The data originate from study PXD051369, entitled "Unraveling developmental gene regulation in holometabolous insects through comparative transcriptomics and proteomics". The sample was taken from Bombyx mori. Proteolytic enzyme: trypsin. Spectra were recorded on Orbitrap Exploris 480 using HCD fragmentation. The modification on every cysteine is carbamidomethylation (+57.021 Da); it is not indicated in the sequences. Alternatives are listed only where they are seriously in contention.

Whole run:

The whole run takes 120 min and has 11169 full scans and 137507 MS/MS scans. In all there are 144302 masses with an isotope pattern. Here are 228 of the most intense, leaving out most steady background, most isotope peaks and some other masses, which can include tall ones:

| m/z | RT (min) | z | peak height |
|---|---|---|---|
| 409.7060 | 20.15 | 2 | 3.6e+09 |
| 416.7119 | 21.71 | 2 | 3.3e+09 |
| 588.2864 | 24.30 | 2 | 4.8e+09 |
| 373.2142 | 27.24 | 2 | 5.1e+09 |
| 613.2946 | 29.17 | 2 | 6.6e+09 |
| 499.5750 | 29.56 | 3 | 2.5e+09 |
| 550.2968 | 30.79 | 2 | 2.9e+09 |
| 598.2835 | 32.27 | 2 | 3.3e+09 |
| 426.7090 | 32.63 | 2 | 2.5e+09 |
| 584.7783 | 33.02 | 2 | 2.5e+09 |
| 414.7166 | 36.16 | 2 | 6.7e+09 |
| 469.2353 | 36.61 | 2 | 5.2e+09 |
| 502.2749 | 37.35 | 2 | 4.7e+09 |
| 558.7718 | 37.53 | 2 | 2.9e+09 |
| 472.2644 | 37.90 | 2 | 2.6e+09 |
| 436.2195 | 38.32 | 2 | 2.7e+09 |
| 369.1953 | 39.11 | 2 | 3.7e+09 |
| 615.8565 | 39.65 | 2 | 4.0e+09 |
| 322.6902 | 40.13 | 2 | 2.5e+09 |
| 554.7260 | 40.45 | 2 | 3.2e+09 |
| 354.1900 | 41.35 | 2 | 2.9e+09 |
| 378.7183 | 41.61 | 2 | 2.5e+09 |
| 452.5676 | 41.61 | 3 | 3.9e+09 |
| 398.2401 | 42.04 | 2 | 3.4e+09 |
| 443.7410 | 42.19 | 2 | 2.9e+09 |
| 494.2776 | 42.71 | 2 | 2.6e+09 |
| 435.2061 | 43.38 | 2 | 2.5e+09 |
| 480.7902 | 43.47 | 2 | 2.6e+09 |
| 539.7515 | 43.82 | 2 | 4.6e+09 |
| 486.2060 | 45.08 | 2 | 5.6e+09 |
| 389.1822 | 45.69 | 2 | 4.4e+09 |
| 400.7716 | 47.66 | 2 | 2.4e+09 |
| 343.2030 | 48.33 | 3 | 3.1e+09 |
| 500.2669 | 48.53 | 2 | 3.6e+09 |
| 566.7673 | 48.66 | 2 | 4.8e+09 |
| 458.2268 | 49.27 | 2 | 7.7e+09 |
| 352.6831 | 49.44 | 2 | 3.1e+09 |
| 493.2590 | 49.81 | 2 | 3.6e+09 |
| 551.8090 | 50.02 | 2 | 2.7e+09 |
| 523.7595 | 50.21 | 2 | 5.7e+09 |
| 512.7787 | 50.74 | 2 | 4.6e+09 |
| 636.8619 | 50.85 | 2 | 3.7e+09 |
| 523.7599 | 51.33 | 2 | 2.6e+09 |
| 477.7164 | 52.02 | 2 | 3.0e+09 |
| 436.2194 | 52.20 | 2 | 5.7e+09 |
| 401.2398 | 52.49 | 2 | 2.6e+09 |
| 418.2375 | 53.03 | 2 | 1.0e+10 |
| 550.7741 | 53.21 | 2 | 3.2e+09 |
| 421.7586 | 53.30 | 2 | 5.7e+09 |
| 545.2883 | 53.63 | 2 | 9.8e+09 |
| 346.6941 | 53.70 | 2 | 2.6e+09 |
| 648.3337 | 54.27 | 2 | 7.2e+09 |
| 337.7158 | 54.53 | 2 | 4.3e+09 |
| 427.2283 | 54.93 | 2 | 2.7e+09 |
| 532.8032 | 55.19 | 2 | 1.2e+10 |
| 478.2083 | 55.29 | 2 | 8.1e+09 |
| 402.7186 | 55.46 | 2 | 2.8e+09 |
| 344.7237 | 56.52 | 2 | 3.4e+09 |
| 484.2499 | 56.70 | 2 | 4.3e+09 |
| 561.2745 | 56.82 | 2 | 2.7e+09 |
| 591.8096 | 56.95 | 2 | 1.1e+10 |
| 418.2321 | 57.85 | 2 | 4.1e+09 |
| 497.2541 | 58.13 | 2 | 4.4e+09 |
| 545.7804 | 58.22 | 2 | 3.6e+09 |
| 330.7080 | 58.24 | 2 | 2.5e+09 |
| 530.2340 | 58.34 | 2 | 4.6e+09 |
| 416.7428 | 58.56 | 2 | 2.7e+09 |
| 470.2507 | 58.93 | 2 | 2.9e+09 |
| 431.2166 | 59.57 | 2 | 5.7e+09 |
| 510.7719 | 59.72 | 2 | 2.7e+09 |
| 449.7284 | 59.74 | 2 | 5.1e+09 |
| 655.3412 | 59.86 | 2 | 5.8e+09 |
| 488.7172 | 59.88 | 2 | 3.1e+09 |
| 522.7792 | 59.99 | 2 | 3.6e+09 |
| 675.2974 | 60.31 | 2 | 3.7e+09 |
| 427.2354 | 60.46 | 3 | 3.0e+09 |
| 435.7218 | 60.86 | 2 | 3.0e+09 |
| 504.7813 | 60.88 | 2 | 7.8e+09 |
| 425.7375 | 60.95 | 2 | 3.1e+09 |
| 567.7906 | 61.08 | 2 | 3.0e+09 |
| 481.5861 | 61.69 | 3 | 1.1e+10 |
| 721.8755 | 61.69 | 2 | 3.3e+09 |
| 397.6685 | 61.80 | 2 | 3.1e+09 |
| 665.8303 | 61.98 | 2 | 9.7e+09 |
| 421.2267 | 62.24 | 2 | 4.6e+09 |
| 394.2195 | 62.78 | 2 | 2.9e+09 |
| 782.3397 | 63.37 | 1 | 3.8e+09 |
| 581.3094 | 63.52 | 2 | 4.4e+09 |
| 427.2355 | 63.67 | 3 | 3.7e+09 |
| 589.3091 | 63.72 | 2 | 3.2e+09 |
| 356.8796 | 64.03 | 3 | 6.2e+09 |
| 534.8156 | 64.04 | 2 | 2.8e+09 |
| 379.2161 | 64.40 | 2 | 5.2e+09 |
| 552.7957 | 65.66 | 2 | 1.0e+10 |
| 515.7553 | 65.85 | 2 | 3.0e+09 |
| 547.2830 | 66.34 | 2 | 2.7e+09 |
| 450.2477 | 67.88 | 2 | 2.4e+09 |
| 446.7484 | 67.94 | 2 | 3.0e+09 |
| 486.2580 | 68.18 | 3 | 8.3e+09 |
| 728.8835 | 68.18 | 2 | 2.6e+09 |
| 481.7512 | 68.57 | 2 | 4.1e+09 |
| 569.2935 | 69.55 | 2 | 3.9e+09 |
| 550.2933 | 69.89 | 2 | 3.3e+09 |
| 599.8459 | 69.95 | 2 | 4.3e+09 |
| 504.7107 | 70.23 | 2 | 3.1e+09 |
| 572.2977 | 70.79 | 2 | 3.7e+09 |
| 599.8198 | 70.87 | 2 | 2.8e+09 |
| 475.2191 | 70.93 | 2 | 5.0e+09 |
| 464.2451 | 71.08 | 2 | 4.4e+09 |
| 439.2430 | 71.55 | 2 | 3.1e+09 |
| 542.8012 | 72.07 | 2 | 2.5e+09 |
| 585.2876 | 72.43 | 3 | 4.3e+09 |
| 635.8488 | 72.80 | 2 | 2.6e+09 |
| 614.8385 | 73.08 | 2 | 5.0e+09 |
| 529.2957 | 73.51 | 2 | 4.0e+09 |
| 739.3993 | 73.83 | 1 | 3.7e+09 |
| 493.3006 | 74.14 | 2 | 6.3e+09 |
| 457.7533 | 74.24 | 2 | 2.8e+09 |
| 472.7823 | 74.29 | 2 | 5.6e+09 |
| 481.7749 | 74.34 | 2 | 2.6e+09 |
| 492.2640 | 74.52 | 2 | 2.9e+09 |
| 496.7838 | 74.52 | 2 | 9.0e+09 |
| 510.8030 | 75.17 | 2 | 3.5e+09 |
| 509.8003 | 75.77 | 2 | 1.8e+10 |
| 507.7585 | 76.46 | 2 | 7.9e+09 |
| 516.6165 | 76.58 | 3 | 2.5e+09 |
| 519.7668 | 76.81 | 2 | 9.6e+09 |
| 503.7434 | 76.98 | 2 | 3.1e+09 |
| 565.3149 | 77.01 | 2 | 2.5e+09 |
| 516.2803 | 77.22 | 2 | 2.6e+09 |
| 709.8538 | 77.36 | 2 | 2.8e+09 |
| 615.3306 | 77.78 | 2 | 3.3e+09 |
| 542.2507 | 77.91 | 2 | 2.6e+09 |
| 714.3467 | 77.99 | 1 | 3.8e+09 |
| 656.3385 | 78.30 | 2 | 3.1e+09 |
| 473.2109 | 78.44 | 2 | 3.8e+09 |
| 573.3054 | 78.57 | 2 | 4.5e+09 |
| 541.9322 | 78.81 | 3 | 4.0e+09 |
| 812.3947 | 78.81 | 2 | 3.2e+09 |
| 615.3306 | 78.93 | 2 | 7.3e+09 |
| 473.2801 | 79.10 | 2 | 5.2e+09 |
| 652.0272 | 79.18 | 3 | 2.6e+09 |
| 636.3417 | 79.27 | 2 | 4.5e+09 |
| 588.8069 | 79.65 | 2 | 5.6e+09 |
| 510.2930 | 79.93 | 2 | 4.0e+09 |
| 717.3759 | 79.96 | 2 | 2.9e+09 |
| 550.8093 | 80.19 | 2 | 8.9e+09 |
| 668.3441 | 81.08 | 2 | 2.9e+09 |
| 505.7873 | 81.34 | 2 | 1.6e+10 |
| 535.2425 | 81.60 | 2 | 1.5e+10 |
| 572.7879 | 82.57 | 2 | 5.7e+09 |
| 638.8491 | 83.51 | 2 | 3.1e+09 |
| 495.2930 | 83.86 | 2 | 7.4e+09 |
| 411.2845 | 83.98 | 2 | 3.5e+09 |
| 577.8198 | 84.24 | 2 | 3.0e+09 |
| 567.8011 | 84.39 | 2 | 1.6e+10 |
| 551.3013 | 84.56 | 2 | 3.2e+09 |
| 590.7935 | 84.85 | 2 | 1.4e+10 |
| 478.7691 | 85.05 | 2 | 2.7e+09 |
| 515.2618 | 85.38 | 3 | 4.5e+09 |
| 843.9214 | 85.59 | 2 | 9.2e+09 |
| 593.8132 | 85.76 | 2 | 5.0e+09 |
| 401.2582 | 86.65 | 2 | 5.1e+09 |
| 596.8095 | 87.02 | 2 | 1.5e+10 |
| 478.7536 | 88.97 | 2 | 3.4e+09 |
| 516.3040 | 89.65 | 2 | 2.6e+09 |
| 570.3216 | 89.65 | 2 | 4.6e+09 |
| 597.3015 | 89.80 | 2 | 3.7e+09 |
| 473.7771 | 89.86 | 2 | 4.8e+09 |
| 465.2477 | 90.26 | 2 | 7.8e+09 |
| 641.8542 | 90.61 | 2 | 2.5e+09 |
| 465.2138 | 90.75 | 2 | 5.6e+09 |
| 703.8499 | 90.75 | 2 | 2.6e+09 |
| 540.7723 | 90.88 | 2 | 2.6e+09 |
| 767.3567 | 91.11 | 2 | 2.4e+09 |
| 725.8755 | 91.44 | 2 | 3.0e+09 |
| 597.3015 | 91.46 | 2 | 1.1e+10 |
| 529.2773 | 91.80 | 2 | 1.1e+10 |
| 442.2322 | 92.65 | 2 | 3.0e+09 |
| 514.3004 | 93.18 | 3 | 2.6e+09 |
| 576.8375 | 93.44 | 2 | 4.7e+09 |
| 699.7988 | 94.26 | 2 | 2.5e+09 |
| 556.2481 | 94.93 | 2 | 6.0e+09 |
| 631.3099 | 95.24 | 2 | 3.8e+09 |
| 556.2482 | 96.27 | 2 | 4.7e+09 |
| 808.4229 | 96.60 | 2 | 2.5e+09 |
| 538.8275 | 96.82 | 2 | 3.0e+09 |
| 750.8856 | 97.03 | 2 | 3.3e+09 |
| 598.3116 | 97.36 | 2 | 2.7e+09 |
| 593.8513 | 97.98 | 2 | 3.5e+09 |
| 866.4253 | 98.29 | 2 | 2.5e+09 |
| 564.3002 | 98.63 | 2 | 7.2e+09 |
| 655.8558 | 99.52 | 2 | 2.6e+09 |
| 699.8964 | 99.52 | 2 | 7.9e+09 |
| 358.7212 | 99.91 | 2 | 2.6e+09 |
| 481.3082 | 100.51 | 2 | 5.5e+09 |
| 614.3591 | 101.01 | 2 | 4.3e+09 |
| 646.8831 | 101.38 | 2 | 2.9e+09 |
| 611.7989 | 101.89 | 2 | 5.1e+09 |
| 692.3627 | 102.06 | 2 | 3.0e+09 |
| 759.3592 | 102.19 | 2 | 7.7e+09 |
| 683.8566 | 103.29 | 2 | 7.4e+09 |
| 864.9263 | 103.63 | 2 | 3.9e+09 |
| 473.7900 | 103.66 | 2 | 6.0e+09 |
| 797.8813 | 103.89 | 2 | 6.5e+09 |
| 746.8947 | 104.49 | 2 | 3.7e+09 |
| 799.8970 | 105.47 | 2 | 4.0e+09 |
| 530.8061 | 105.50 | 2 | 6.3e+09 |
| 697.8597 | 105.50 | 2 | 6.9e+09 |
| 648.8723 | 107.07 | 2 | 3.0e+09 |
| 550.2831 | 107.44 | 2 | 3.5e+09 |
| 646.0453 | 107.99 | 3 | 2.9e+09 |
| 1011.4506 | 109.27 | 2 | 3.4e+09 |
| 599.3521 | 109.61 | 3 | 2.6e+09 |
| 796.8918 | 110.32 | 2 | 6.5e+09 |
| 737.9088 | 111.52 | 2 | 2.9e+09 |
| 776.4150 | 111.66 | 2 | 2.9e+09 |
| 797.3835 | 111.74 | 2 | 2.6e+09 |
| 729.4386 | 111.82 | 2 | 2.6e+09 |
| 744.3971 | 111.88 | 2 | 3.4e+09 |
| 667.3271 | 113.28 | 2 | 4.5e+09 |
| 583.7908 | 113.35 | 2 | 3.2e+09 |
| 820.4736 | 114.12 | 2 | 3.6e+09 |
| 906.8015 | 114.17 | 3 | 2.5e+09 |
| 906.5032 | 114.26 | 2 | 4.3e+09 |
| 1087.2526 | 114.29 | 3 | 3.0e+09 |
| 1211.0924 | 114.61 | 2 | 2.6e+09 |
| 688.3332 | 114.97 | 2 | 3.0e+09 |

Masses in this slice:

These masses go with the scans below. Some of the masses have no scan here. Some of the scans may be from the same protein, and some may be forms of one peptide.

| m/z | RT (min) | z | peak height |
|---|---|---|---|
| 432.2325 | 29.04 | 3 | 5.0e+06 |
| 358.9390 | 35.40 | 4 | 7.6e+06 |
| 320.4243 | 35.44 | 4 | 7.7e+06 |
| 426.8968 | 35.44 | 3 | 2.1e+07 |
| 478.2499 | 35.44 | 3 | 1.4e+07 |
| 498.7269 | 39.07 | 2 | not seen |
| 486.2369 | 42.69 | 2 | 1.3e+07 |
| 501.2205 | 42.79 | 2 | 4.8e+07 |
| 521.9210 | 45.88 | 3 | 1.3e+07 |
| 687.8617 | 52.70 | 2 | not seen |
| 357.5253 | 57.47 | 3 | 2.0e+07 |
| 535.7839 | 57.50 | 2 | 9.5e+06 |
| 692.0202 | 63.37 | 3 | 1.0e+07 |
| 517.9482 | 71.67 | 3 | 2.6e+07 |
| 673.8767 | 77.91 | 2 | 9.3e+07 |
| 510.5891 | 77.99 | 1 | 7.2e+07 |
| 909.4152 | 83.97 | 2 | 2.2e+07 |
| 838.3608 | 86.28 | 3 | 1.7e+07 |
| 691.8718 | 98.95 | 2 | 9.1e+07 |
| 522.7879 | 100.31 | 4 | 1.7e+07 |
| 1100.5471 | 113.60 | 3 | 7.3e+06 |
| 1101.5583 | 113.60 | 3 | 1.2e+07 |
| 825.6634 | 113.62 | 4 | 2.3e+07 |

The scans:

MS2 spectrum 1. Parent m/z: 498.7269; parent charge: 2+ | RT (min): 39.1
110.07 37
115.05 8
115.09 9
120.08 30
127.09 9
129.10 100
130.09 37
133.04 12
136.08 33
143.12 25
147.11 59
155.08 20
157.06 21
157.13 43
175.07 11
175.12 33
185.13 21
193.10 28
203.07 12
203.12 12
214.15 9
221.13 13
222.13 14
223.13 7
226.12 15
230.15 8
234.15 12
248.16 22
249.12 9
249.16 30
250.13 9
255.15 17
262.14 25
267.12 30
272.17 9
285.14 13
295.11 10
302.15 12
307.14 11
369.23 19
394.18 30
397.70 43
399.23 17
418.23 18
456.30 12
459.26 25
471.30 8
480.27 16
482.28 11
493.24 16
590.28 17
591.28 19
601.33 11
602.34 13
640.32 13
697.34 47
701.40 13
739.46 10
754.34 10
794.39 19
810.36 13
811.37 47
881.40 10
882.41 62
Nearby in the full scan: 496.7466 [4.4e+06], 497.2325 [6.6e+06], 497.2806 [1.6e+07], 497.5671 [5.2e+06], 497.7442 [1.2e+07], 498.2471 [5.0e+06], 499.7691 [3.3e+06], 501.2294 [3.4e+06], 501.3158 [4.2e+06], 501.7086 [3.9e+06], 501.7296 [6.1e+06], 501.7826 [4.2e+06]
Sequence: SDPGFVSCK
Probability correct: 99%
From: 1,4-alpha-glucan branching enzyme (A0A8R2GAR6)
Peak identities: 147.11 is y1 +K; 307.14 is y2 +C; 394.18 is y3 +S; 493.24 is y4 +V; 640.32 is y5 +F; 697.34 is y6 +G; 794.39 is y7 +P; 397.70 is y7(2+); 203.07 is b2 +SD; 129.10 is y1-H2O; 130.09 is y1-NH3; 175.07 is a2; 302.15 is int PGF; 120.08 is imm. F; 133.04 is imm. C(cam)

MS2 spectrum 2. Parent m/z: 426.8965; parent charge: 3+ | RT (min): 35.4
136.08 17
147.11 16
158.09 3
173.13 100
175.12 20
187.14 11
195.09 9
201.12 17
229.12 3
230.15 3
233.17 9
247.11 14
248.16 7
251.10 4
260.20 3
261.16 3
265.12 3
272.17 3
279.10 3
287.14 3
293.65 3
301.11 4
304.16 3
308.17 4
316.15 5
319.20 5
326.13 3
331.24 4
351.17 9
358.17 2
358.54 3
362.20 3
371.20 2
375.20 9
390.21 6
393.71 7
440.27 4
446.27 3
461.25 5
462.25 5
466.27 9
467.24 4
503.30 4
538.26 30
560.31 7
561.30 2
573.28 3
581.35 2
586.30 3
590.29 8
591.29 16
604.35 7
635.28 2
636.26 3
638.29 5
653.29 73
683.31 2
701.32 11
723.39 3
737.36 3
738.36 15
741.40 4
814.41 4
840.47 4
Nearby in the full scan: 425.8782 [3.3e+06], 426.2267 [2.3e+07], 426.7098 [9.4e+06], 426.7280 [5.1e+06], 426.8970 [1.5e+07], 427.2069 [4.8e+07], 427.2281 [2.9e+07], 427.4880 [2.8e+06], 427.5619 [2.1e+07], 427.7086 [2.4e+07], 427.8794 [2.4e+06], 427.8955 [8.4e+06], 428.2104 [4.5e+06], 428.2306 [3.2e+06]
Sequence: MGHIVHTLTNR
Probability correct: 90%
From: 1,4-alpha-glucan branching enzyme (A0A8R2GAR6)
Peak identities: 175.12 is y1 +R; 390.21 is y3 +TN; 503.30 is y4 +L; 604.35 is y5 +T; 741.40 is y6 +H; 371.20 is y6(2+); 840.47 is y7 +V; 326.13 is b3 +MGH; 158.09 is y1-NH3; 723.39 is y6-H2O; 362.20 is y6-H2O(2+)

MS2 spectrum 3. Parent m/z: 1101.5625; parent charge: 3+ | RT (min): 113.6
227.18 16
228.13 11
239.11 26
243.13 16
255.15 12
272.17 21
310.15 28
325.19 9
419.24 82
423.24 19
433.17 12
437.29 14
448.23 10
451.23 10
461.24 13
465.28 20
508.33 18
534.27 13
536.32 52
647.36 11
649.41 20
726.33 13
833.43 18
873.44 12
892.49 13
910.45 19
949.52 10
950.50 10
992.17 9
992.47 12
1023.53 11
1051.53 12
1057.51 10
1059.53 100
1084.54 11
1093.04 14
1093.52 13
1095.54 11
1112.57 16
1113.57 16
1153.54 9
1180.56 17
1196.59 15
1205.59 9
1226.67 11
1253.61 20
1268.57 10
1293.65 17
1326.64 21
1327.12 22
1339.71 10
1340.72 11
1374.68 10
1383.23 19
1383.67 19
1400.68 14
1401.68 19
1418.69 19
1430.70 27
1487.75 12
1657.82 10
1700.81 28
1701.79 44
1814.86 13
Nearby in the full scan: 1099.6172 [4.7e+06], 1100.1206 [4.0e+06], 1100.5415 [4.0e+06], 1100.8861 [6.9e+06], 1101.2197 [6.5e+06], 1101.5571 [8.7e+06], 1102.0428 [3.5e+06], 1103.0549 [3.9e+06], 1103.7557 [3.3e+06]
Sequence: LITHALGGEGYLNFIGN[Deamidated]EFGHPEWLDFPR at M+2
Probability correct: 70%
Competing matches: LITHALGGEGYLNFIGNEFGHPEWLDFPR at M+3 - 10%; something else - 20%
Deamidation and a 13C precursor both add about 1 Da.
From: 1,4-alpha-glucan branching enzyme (A0A8R2GAR6)
Peak identities (best match): 272.17 is y2 +PR; 419.24 is y3 +F; 534.27 is y4 +D; 647.36 is y5 +L; 833.43 is y6 +W; 1059.53 is y8 +PE; 1196.59 is y9 +H; 1253.61 is y10 +G; 1400.68 is y11 +F; 1701.79 is y14 +GN[Deamidated]E; 1814.86 is y15 +I; 1418.69 is y25(2+); 227.18 is b2 +LI; 465.28 is b4 +TH; 536.32 is b5 +A; 649.41 is b6 +L; 892.49 is b9 +GGE; 949.52 is b10 +G; 1112.57 is b11 +Y; 1339.71 is b13 +LN; 255.15 is y2-NH3; 1383.67 is y11-NH3; 437.29 is a4; 508.33 is a5; 228.13 is int LN; 239.11 is int TH; 310.15 is int THA; 423.24 is int ITHA; 1113.57 is b11 M+1; 1340.72 is b13 M+1; 1401.68 is y11 M+1

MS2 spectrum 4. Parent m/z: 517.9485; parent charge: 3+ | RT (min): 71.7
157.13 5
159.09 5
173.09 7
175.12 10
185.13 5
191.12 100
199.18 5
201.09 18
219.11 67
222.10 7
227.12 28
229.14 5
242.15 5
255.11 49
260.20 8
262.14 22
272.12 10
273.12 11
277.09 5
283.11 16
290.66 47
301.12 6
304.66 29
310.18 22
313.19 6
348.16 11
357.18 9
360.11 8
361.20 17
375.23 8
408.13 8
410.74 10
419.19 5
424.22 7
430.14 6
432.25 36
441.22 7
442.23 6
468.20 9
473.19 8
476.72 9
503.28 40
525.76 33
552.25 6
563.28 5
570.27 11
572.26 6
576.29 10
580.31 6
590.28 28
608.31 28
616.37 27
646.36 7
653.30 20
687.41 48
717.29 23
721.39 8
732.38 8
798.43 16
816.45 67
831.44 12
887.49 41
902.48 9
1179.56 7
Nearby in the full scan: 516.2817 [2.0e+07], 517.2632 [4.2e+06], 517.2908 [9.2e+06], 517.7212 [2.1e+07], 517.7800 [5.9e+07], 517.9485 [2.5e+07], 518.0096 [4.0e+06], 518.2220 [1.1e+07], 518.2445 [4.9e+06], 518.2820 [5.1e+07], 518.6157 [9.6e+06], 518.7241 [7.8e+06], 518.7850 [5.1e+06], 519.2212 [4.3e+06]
Sequence: RQWHLVDDELLK
Probability correct: 99%
From: 1,4-alpha-glucan branching enzyme (A0A8R2GAR6)
Peak identities: 260.20 is y2 +LK; 732.38 is y6; 831.44 is y7 +V; 608.31 is b4; 304.66 is b4(2+); 721.39 is b5 +L; 361.20 is b5(2+); 410.74 is b6(2+) +V; 525.76 is b8(2+) +DD; 1179.56 is b9 +E; 590.28 is b9(2+); 227.12 is b3-H2O(2+); 580.31 is a4; 159.09 is imm. W

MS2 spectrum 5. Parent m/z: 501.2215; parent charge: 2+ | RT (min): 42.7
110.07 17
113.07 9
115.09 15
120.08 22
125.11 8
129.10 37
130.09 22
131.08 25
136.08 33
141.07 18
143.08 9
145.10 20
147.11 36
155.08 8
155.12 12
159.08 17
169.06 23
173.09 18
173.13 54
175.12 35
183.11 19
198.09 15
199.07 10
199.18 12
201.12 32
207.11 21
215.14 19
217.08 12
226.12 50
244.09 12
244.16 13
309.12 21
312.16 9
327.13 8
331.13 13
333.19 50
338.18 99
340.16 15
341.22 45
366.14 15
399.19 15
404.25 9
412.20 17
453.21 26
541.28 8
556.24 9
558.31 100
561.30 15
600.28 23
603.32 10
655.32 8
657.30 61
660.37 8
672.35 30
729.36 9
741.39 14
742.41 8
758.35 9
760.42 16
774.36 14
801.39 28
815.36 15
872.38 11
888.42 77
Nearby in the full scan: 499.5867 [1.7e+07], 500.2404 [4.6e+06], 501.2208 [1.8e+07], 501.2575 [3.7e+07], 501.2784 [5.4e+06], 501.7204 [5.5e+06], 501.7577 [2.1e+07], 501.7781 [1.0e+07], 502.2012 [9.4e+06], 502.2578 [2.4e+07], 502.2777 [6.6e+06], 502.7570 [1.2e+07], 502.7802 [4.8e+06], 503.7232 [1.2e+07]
Sequence: EGGTGFDYR
Probability correct: 99%
From: 1,4-alpha-glucan branching enzyme (A0A8R2GAR6)
Peak identities: 175.12 is y1 +R; 338.18 is y2 +Y; 453.21 is y3 +D; 600.28 is y4 +F; 657.30 is y5 +G; 758.35 is y6 +T; 815.36 is y7 +G; 244.09 is b3 +EGG; 399.19 is y7-H2O(2+); 169.06 is b2-H2O; 327.13 is b4-H2O; 159.08 is a2; 120.08 is imm. F; 136.08 is imm. Y

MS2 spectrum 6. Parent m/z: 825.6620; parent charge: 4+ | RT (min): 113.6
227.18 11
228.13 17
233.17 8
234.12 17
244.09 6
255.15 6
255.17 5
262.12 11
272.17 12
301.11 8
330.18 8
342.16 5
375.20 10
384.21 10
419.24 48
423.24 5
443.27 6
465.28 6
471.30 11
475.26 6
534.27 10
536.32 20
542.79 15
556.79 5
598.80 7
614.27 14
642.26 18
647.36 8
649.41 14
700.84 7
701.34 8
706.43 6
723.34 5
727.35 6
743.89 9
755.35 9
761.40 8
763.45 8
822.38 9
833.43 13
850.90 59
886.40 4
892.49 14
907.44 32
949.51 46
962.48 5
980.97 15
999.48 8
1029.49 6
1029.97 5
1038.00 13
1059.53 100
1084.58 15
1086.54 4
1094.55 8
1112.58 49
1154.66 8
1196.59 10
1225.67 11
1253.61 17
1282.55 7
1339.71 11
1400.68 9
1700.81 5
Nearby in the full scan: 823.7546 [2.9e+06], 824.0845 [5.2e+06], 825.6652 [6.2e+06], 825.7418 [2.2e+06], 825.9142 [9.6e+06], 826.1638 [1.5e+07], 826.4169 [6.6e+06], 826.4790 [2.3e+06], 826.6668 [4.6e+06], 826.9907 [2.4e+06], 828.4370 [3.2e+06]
Sequence: LITHALGGEGYLNFIGNEFGHPEWLDFPR
Probability correct: 99%
From: 1,4-alpha-glucan branching enzyme (A0A8R2GAR6)
Peak identities: 272.17 is y2 +PR; 419.24 is y3 +F; 534.27 is y4 +D; 647.36 is y5 +L; 833.43 is y6 +W; 962.48 is y7 +E; 1059.53 is y8 +P; 1196.59 is y9 +H; 598.80 is y9(2+); 1253.61 is y10 +G; 1400.68 is y11 +F; 700.84 is y11(2+); 822.38 is y13(2+) +NE; 850.90 is y14(2+) +G; 907.44 is y15(2+) +I; 980.97 is y16(2+) +F; 1038.00 is y17(2+) +N; 227.18 is b2 +LI; 465.28 is b4 +TH; 536.32 is b5 +A; 649.41 is b6 +L; 706.43 is b7 +G; 763.45 is b8 +G; 892.49 is b9 +E; 949.51 is b10 +G; 475.26 is b10(2+); 1112.58 is b11 +Y; 556.79 is b11(2+); 1225.67 is b12 +L; 1339.71 is b13 +N; 743.89 is b14(2+) +F; 255.15 is y2-NH3; 1029.49 is y17-NH3(2+); 1084.58 is a11; 228.13 is int LN; 234.12 is int NF-CO; 244.09 is int NE; 262.12 is int NF; 301.11 is int GNE; 342.16 is int FGH; 375.20 is int LNF; 423.24 is int ITHA; 701.34 is y11(2+) M+1

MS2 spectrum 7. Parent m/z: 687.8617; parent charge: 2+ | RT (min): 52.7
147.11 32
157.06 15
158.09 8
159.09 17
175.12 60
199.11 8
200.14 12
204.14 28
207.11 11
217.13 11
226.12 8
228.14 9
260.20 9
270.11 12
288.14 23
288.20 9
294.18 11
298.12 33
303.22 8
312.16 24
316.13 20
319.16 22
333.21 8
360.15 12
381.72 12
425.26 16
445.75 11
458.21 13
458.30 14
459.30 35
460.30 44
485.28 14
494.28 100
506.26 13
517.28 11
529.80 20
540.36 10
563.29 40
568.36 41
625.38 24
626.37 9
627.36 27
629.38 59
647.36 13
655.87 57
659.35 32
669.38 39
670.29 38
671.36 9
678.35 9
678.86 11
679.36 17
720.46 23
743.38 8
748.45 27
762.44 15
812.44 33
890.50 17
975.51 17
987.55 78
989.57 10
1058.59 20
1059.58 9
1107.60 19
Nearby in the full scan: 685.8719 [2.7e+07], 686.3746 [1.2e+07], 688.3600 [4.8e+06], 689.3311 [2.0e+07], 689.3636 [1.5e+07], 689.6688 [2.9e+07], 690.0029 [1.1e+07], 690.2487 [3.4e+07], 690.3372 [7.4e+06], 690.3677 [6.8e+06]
Sequence: EWAPGAHSLHLR at M+1
Probability correct: 99%
From: 1,4-alpha-glucan branching enzyme (A0A8R2GAR6)
Peak identities: 175.12 is y1 +R; 288.20 is y2 +L; 425.26 is y3 +H; 625.38 is y5 +SL; 762.44 is y6 +H; 381.72 is y6(2+); 890.50 is y8 +GA; 445.75 is y8(2+); 987.55 is y9 +P; 494.28 is y9(2+); 1058.59 is y10 +A; 529.80 is y10(2+); 316.13 is b2 +EW; 158.09 is y1-NH3; 485.28 is y9-H2O(2+); 298.12 is b2-H2O; 288.14 is a2; 678.35 is precursor-H2O(2+); 226.12 is int APG; 159.09 is imm. W; 678.86 is precursor-H2O(2+) M+1; 679.36 is precursor-H2O(2+) M+2

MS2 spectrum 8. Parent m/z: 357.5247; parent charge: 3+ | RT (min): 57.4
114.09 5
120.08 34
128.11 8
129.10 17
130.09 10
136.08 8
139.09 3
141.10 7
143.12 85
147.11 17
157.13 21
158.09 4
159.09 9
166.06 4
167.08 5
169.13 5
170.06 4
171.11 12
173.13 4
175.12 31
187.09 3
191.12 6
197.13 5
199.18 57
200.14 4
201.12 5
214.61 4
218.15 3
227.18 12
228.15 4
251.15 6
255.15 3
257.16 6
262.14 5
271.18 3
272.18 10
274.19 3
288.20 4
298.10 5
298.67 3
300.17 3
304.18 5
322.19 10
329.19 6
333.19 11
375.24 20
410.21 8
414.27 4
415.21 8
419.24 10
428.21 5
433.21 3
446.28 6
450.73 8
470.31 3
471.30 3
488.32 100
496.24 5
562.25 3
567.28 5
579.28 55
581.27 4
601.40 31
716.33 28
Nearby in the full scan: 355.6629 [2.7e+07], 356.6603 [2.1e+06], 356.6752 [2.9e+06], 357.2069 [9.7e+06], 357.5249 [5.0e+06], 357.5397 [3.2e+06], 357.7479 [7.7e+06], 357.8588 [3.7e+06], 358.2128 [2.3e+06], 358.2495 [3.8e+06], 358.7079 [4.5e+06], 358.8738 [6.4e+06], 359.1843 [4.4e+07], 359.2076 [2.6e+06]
Sequence: GLALHCMIR
Probability correct: 99%
From: 1,4-alpha-glucan branching enzyme (A0A8R2GAR6)
Peak identities: 175.12 is y1 +R; 288.20 is y2 +I; 419.24 is y3 +M; 579.28 is y4 +C; 716.33 is y5 +H; 415.21 is y6(2+) +L; 450.73 is y7(2+) +A; 171.11 is b2 +GL; 158.09 is y1-NH3; 271.18 is y2-NH3; 562.25 is y4-NH3; 143.12 is a2; 322.19 is int ALH

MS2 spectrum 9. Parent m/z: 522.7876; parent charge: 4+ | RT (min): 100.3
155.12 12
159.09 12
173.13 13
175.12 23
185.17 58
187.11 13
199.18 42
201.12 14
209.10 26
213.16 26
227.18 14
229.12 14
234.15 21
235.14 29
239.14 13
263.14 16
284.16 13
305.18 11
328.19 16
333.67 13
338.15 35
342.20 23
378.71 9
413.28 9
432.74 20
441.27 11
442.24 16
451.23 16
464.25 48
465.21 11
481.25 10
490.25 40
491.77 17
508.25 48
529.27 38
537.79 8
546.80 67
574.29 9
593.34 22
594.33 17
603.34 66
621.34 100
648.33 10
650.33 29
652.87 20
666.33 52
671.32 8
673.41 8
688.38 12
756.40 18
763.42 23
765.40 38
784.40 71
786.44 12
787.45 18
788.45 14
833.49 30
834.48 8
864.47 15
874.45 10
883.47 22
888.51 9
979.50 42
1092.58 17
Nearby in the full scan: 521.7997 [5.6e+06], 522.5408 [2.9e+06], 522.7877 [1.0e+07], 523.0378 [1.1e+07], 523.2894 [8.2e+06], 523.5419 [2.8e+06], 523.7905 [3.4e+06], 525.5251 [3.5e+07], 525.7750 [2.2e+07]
Sequence: AHEIGLYVLLDVVHSHASK
Probability correct: 99%
From: 1,4-alpha-glucan branching enzyme (A0A8R2GAR6)
Peak identities: 234.15 is y2 +SK; 305.18 is y3 +A; 442.24 is y4 +H; 529.27 is y5 +S; 666.33 is y6 +H; 333.67 is y6(2+); 765.40 is y7 +V; 864.47 is y8 +V; 432.74 is y8(2+); 979.50 is y9 +D; 490.25 is y9(2+); 1092.58 is y10 +L; 546.80 is y10(2+); 603.34 is y11(2+) +L; 652.87 is y12(2+) +V; 209.10 is b2 +AH; 338.15 is b3 +E; 451.23 is b4 +I; 508.25 is b5 +G; 621.34 is b6 +L; 784.40 is b7 +Y; 883.47 is b8 +V; 481.25 is y9-H2O(2+); 537.79 is y10-H2O(2+); 594.33 is y11-H2O(2+); 593.34 is a6; 756.40 is a7; 185.17 is int VL-CO; 199.18 is int LL-CO; 201.12 is int LD-CO; 213.16 is int VL; 227.18 is int LL; 229.12 is int LD; 235.14 is int YV-CO; 263.14 is int YV; 328.19 is int LDV; 342.20 is int LLD; 441.27 is int VLLD

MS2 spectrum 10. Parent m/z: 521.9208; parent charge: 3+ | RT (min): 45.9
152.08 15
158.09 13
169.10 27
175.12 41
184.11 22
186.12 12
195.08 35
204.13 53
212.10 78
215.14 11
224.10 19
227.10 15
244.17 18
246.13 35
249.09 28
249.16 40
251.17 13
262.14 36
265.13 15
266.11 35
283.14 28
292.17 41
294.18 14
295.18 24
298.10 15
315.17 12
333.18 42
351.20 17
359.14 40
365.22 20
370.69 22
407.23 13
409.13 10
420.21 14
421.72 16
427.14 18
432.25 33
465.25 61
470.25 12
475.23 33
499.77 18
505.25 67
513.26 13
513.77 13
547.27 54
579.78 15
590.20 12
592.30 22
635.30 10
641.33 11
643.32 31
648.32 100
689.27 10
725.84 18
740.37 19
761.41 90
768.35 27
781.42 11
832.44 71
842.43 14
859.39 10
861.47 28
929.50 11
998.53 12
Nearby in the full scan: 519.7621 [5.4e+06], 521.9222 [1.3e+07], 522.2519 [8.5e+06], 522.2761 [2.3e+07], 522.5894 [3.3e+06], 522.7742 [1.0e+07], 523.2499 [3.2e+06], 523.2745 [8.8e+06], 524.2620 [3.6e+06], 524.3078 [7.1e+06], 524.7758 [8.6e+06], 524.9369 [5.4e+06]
Sequence: IYECHVGIATSEGK
Probability correct: 99%
From: 1,4-alpha-glucan branching enzyme (A0A8R2GAR6)
Peak identities: 204.13 is y2 +GK; 333.18 is y3 +E; 420.21 is y4 +S; 592.30 is y6 +AT; 861.47 is y9 +VGI; 998.53 is y10 +H; 499.77 is y10(2+); 579.78 is y11(2+) +C; 725.84 is y13(2+) +YE; 859.39 is b7; 186.12 is y2-H2O; 315.17 is y3-H2O; 635.30 is y12-H2O(2+); 249.16 is a2
Likely interfering peptide: NPALTDVADK, charge 2, m/z 522.27; its peaks: 212.10 is b2; 262.14 is y2; 283.14 is b3; 432.25 is y4; 547.27 is y5; 648.32 is y6; 761.41 is y7; 832.44 is y8; 929.50 is y9

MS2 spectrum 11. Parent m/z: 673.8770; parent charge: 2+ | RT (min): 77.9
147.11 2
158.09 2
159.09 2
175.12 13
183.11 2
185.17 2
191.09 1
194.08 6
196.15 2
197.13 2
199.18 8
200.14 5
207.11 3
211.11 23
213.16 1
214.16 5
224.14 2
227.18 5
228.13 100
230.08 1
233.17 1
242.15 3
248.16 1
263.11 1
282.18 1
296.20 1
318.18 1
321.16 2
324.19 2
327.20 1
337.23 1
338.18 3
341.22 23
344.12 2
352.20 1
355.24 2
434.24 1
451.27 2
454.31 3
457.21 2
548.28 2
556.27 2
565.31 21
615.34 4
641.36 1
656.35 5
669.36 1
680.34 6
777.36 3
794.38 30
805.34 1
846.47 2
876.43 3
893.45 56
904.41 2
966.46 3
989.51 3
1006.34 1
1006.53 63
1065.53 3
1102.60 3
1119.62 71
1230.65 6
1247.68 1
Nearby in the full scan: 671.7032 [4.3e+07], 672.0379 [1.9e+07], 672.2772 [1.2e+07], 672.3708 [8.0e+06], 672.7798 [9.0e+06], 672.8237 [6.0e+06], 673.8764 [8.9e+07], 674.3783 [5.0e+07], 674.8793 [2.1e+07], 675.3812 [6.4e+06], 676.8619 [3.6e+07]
Sequence: VQIIVNDNLYR
Probability correct: 99%
From: 1,4-alpha-glucan branching enzyme (A0A8R2GAR6)
Peak identities: 175.12 is y1 +R; 451.27 is y3 +LY; 565.31 is y4 +N; 680.34 is y5 +D; 794.38 is y6 +N; 893.45 is y7 +V; 1006.53 is y8 +I; 1119.62 is y9 +I; 1247.68 is y10 +Q; 228.13 is b2 +VQ; 341.22 is b3 +I; 454.31 is b4 +I; 158.09 is y1-NH3; 321.16 is y2-NH3; 434.24 is y3-NH3; 548.28 is y4-NH3; 777.36 is y6-NH3; 876.43 is y7-NH3; 989.51 is y8-NH3; 1102.60 is y9-NH3; 1230.65 is y10-NH3; 615.34 is y10-H2O(2+); 211.11 is b2-NH3; 324.19 is b3-NH3; 200.14 is a2; 185.17 is int IV-CO; 199.18 is int II-CO; 213.16 is int IV; 214.16 is int QI-CO; 227.18 is int II; 230.08 is int ND; 242.15 is int QI; 327.20 is int IVN; 355.24 is int QII; 457.21 is int NDNL

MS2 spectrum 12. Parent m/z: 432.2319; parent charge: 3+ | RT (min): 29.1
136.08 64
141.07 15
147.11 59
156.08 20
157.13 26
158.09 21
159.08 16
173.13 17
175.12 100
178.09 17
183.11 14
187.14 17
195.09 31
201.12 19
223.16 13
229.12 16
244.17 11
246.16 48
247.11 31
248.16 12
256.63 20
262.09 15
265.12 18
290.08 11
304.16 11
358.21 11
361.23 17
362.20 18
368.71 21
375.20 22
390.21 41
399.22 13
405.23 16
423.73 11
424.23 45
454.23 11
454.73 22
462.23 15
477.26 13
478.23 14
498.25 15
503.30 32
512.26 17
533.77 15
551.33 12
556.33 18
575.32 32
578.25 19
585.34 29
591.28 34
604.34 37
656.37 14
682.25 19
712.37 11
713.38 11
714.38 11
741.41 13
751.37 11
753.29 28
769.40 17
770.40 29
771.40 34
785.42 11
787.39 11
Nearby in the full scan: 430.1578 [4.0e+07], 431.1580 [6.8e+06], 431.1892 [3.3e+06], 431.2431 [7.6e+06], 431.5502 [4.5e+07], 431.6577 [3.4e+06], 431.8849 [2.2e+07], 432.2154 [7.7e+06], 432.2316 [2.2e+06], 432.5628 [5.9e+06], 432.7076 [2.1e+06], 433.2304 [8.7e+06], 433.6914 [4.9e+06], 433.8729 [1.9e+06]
Compared with scan 2, this peptide measures about 16.01 Da heavier. Recurring here: scan 2's y1, y3, y4, y5 and y6.
Sequence: M[Oxidation]GHIVHTLTNR
Probability correct: 90%
From: 1,4-alpha-glucan branching enzyme (A0A8R2GAR6)
Peak identities: 175.12 is y1 +R; 390.21 is y3 +TN; 503.30 is y4 +L; 604.34 is y5 +T; 741.41 is y6 +H; 158.09 is y1-NH3; 362.20 is y6-H2O(2+); 141.07 is b2-CH4SO

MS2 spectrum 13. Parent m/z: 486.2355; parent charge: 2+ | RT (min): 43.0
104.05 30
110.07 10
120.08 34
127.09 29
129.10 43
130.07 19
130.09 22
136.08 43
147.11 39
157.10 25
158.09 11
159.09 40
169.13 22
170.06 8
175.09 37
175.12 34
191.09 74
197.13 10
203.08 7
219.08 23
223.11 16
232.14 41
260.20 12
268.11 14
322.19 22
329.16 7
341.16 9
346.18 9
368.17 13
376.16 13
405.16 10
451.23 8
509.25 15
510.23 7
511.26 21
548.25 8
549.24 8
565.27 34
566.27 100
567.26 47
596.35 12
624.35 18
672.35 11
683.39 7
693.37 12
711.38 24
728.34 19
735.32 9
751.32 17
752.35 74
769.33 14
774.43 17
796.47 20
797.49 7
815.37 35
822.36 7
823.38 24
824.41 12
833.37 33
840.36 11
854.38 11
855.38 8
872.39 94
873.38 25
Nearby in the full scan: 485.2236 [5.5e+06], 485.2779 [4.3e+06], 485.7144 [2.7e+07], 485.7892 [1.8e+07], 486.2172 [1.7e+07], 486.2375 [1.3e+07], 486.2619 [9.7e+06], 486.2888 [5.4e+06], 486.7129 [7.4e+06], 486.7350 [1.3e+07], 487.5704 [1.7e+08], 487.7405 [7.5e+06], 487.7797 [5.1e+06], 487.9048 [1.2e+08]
Sequence: VGSYNEFR
Probability correct: 99%
From: 1,4-alpha-glucan branching enzyme (A0A8R2GAR6)
Peak identities: 175.12 is y1 +R; 322.19 is y2 +F; 451.23 is y3 +E; 565.27 is y4 +N; 728.34 is y5 +Y; 815.37 is y6 +S; 872.39 is y7 +G; 157.10 is b2 +VG; 158.09 is y1-NH3; 548.25 is y4-NH3; 854.38 is y7-H2O; 129.10 is a2; 120.08 is imm. F; 136.08 is imm. Y

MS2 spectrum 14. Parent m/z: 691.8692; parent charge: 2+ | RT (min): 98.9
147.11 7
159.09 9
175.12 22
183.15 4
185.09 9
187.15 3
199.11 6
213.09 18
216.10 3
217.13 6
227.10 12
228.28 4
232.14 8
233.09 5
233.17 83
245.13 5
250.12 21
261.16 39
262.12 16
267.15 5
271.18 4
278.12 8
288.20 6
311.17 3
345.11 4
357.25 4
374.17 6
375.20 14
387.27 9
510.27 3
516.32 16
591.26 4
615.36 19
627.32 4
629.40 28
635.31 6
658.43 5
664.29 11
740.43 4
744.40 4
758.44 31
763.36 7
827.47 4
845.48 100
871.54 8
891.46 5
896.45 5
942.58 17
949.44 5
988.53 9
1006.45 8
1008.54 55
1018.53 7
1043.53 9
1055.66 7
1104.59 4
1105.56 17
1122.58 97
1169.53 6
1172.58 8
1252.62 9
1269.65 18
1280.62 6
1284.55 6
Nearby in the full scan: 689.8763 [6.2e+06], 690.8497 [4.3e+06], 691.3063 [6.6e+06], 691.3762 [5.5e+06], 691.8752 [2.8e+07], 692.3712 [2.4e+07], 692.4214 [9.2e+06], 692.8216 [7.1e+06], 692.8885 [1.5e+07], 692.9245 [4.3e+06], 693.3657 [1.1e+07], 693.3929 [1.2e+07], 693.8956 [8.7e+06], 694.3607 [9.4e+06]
Sequence: LFNYSEIEVLR
Probability correct: 99%
From: 1,4-alpha-glucan branching enzyme (A0A8R2GAR6)
Peak identities: 175.12 is y1 +R; 288.20 is y2 +L; 516.32 is y4 +EV; 629.40 is y5 +I; 758.44 is y6 +E; 845.48 is y7 +S; 1008.54 is y8 +Y; 1122.58 is y9 +N; 1269.65 is y10 +F; 261.16 is b2 +LF; 375.20 is b3 +N; 271.18 is y2-NH3; 740.43 is y6-H2O; 827.47 is y7-H2O; 1105.56 is y9-NH3; 1252.62 is y10-NH3; 233.17 is a2; 250.12 is int NY-CO; 262.12 is int FN; 278.12 is int NY

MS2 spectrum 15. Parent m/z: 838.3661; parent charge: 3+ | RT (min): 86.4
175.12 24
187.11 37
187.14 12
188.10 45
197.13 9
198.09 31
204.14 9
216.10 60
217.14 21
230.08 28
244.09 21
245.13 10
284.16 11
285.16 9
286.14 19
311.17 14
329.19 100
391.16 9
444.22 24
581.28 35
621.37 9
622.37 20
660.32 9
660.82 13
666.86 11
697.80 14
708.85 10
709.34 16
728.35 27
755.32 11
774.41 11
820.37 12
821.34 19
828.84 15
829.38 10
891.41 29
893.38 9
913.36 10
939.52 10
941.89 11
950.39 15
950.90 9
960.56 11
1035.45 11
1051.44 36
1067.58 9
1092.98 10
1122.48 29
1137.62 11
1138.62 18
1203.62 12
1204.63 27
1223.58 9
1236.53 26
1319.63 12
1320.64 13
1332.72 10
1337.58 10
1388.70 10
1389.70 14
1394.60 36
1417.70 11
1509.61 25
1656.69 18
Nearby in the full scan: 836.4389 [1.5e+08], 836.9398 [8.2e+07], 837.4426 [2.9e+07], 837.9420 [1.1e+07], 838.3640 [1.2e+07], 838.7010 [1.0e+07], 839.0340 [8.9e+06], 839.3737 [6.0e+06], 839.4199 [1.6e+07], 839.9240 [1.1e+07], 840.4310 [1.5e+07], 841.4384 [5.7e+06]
Sequence: NTLDGLNEFDGTNACYFHDGPR
Probability correct: 99%
From: 1,4-alpha-glucan branching enzyme (A0A8R2GAR6)
Peak identities: 175.12 is y1 +R; 329.19 is y3 +GP; 444.22 is y4 +D; 581.28 is y5 +H; 891.41 is y7 +YF; 1051.44 is y8 +C; 1122.48 is y9 +A; 1236.53 is y10 +N; 1337.58 is y11 +T; 1394.60 is y12 +G; 697.80 is y12(2+); 1509.61 is y13 +D; 755.32 is y13(2+); 1656.69 is y14 +F; 828.84 is y14(2+); 893.38 is y15(2+) +E; 950.39 is y16(2+) +N; 1092.98 is y19(2+) +DGL; 216.10 is b2 +NT; 728.35 is b7; 1035.45 is b18(2+); 941.89 is y16-NH3(2+); 198.09 is b2-H2O; 311.17 is b3-H2O; 188.10 is a2; 244.09 is int NE; 285.16 is int GLN; 286.14 is int LDG; 391.16 is int NEF

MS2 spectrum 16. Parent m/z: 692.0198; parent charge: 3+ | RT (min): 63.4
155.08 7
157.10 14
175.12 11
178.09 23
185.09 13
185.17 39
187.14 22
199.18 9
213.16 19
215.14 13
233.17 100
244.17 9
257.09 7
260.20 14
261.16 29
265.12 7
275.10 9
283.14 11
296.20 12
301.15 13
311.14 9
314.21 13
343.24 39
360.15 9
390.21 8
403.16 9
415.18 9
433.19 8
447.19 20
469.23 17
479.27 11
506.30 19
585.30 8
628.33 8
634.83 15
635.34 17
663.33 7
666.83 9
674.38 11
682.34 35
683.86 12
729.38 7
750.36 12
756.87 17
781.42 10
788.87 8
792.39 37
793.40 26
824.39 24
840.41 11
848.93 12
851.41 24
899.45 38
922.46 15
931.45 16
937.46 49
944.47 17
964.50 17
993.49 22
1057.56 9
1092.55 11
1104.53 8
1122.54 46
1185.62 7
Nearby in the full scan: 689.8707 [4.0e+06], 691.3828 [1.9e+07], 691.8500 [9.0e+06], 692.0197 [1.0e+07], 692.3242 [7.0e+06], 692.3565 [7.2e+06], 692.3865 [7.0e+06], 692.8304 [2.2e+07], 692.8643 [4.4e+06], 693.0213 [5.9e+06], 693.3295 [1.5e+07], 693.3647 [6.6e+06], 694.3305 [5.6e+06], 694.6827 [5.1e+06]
Sequence: VITIAEDVSGM[Oxidation]PASCRPVR
Probability correct: 90%
From: 1,4-alpha-glucan branching enzyme (A0A8R2GAR6)
Peak identities: 175.12 is y1 +R; 666.83 is y12(2+); 788.87 is y14(2+) +ED; 824.39 is y15(2+) +A; 931.45 is y17(2+) +TI; 213.16 is b2 +VI; 314.21 is b3 +T; 634.83 is y12-CH4SO(2+); 756.87 is y14-CH4SO(2+); 792.39 is y15-CH4SO(2+); 899.45 is y17-CH4SO(2+); 296.20 is b3-H2O; 185.17 is a2; 635.34 is y12-CH4SO(2+) M+1
Likely interfering peptide: FIEAESAEYPVK, charge 2, m/z 691.85; its peaks: 261.16 is b2; 343.24 is y3; 390.21 is b3; 506.30 is y4; 922.46 is y8; 993.49 is y9; 1122.54 is y10

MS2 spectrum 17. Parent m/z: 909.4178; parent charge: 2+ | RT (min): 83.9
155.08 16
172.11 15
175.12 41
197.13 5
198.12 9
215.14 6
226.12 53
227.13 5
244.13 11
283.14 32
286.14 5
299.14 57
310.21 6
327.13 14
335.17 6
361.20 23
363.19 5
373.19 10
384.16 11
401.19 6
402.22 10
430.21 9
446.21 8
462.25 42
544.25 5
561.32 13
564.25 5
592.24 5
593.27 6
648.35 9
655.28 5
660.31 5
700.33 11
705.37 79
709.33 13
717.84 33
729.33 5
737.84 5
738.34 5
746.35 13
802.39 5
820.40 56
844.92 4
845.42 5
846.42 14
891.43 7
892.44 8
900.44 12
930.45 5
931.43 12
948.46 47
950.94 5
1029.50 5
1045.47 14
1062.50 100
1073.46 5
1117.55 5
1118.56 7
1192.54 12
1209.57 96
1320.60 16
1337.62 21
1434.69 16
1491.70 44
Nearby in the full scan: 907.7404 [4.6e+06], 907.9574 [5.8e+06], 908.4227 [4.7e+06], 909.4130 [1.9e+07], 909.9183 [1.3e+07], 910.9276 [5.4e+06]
Sequence: YYGPQFNQDGSVTWR
Probability correct: 99%
From: 1,4-alpha-glucan branching enzyme (A0A8R2GAR6)
Peak identities: 175.12 is y1 +R; 361.20 is y2 +W; 462.25 is y3 +T; 561.32 is y4 +V; 648.35 is y5 +S; 705.37 is y6 +G; 820.40 is y7 +D; 948.46 is y8 +Q; 1062.50 is y9 +N; 1209.57 is y10 +F; 1337.62 is y11 +Q; 1434.69 is y12 +P; 717.84 is y12(2+); 1491.70 is y13 +G; 746.35 is y13(2+); 327.13 is b2 +YY; 384.16 is b3 +G; 802.39 is y7-H2O; 930.45 is y8-H2O; 931.43 is y8-NH3; 1045.47 is y9-NH3; 1192.54 is y10-NH3; 1320.60 is y11-NH3; 660.31 is y11-H2O(2+); 709.33 is y12-NH3(2+); 737.84 is y13-NH3(2+); 592.24 is b5-NH3; 299.14 is a2; 155.08 is int GP; 198.12 is int PQ-CO; 226.12 is int PQ; 244.13 is int GSV; 283.14 is int GPQ; 430.21 is int GPQF; 446.21 is int YGPQ; 738.34 is y13-NH3(2+) M+1

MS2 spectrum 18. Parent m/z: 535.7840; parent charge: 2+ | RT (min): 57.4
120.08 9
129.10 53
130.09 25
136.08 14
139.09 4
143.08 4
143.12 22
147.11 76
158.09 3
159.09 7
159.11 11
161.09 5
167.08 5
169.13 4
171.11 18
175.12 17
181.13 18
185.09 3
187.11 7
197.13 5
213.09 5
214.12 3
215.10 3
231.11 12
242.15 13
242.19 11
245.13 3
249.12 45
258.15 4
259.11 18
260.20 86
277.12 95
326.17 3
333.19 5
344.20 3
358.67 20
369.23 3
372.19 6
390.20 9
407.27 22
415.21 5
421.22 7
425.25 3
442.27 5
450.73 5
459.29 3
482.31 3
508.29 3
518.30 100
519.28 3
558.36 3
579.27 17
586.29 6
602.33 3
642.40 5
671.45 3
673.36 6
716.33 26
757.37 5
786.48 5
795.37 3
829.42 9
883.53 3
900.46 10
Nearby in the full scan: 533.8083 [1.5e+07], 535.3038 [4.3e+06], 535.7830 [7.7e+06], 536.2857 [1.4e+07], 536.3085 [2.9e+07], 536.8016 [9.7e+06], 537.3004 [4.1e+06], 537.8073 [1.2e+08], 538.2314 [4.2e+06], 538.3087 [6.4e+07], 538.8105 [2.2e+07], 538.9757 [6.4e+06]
Same neutral mass as scan 8, in a different charge state and at about the same time. The peaks in common include scan 8's b2, y1, y4, y5, y6(2+) and y7(2+).
Sequence: GLALHCMIR
Probability correct: 98%
From: 1,4-alpha-glucan branching enzyme (A0A8R2GAR6)
Peak identities: 175.12 is y1 +R; 579.27 is y4 +CMI; 716.33 is y5 +H; 358.67 is y5(2+); 829.42 is y6 +L; 415.21 is y6(2+); 900.46 is y7 +A; 450.73 is y7(2+); 171.11 is b2 +GL; 242.15 is b3 +A; 158.09 is y1-NH3; 143.12 is a2

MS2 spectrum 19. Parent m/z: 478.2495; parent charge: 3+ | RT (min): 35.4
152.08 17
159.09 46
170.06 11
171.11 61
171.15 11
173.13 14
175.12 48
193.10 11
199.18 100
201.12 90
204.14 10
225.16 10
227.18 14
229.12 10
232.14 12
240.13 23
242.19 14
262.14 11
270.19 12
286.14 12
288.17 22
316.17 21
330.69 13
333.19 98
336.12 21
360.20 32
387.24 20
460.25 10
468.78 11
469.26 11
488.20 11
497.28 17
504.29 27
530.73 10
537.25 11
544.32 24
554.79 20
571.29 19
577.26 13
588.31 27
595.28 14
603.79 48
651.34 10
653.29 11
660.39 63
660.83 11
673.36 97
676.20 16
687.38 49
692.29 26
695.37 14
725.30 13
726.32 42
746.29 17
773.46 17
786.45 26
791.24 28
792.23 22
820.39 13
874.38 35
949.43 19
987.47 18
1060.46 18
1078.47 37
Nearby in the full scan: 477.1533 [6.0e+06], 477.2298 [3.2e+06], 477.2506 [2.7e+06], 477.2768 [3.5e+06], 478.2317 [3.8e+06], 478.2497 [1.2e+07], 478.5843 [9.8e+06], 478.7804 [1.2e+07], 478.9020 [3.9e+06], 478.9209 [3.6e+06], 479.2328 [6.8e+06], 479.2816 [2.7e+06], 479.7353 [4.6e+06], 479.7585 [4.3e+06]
Sequence: LLKEEKDEDWK
Probability correct: 99%
From: 1,4-alpha-glucan branching enzyme (A0A8R2GAR6)
Peak identities: 333.19 is y2 +WK; 577.26 is y4 +ED; 692.29 is y5 +D; 820.39 is y6 +K; 949.43 is y7 +E; 1078.47 is y8 +E; 603.79 is y9(2+) +K; 227.18 is b2 +LL; 316.17 is y2-NH3; 1060.46 is y8-H2O; 530.73 is y8-H2O(2+); 595.28 is y9-NH3(2+); 199.18 is a2; 488.20 is int KDED; 159.09 is imm. W

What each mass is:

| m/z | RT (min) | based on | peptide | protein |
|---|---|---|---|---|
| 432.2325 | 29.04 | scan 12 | M[Oxidation]GHIVHTLTNR | 1,4-alpha-glucan branching enzyme (A0A8R2GAR6) |
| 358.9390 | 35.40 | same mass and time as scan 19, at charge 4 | LLKEEKDEDWK | 1,4-alpha-glucan branching enzyme (A0A8R2GAR6) |
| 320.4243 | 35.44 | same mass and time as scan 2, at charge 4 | MGHIVHTLTNR | 1,4-alpha-glucan branching enzyme (A0A8R2GAR6) |
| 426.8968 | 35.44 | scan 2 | MGHIVHTLTNR | 1,4-alpha-glucan branching enzyme (A0A8R2GAR6) |
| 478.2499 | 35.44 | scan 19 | LLKEEKDEDWK | 1,4-alpha-glucan branching enzyme (A0A8R2GAR6) |
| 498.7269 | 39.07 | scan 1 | SDPGFVSCK | 1,4-alpha-glucan branching enzyme (A0A8R2GAR6) |
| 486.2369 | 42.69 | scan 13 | VGSYNEFR | 1,4-alpha-glucan branching enzyme (A0A8R2GAR6) |
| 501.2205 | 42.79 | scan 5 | EGGTGFDYR | 1,4-alpha-glucan branching enzyme (A0A8R2GAR6) |
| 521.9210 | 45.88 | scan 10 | IYECHVGIATSEGK | 1,4-alpha-glucan branching enzyme (A0A8R2GAR6) |
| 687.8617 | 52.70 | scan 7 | EWAPGAHSLHLR at M+1 | 1,4-alpha-glucan branching enzyme (A0A8R2GAR6) |
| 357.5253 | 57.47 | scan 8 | GLALHCMIR | 1,4-alpha-glucan branching enzyme (A0A8R2GAR6) |
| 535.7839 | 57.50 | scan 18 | GLALHCMIR | 1,4-alpha-glucan branching enzyme (A0A8R2GAR6) |
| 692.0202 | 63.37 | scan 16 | VITIAEDVSGM[Oxidation]PASCRPVR | 1,4-alpha-glucan branching enzyme (A0A8R2GAR6) |
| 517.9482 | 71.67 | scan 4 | RQWHLVDDELLK | 1,4-alpha-glucan branching enzyme (A0A8R2GAR6) |
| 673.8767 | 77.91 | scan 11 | VQIIVNDNLYR | 1,4-alpha-glucan branching enzyme (A0A8R2GAR6) |
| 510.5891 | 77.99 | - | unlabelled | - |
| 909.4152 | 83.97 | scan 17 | YYGPQFNQDGSVTWR | 1,4-alpha-glucan branching enzyme (A0A8R2GAR6) |
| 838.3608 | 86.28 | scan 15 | NTLDGLNEFDGTNACYFHDGPR | 1,4-alpha-glucan branching enzyme (A0A8R2GAR6) |
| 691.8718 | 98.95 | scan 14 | LFNYSEIEVLR | 1,4-alpha-glucan branching enzyme (A0A8R2GAR6) |
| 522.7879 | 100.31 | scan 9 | AHEIGLYVLLDVVHSHASK | 1,4-alpha-glucan branching enzyme (A0A8R2GAR6) |
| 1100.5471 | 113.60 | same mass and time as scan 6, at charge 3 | LITHALGGEGYLNFIGNEFGHPEWLDFPR | 1,4-alpha-glucan branching enzyme (A0A8R2GAR6) |
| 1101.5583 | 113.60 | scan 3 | LITHALGGEGYLNFIGN[Deamidated]EFGHPEWLDFPR at M+2 (uncertain) | 1,4-alpha-glucan branching enzyme (A0A8R2GAR6) |
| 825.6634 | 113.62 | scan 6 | LITHALGGEGYLNFIGNEFGHPEWLDFPR | 1,4-alpha-glucan branching enzyme (A0A8R2GAR6) |

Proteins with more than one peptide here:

- Scans 1, 2, 3, 4, 5, 6, 7, 8, 9, 10, 11, 12, 13, 14, 15, 16, 17, 18 and 19: 16 peptides of 1,4-alpha-glucan branching enzyme (A0A8R2GAR6). These scans cover residues 65-91, 132-142, 184-205, 261-301, 311-321, 392-419, 431-452, 501-538, 550-561 and 584-592 of its 684 residues.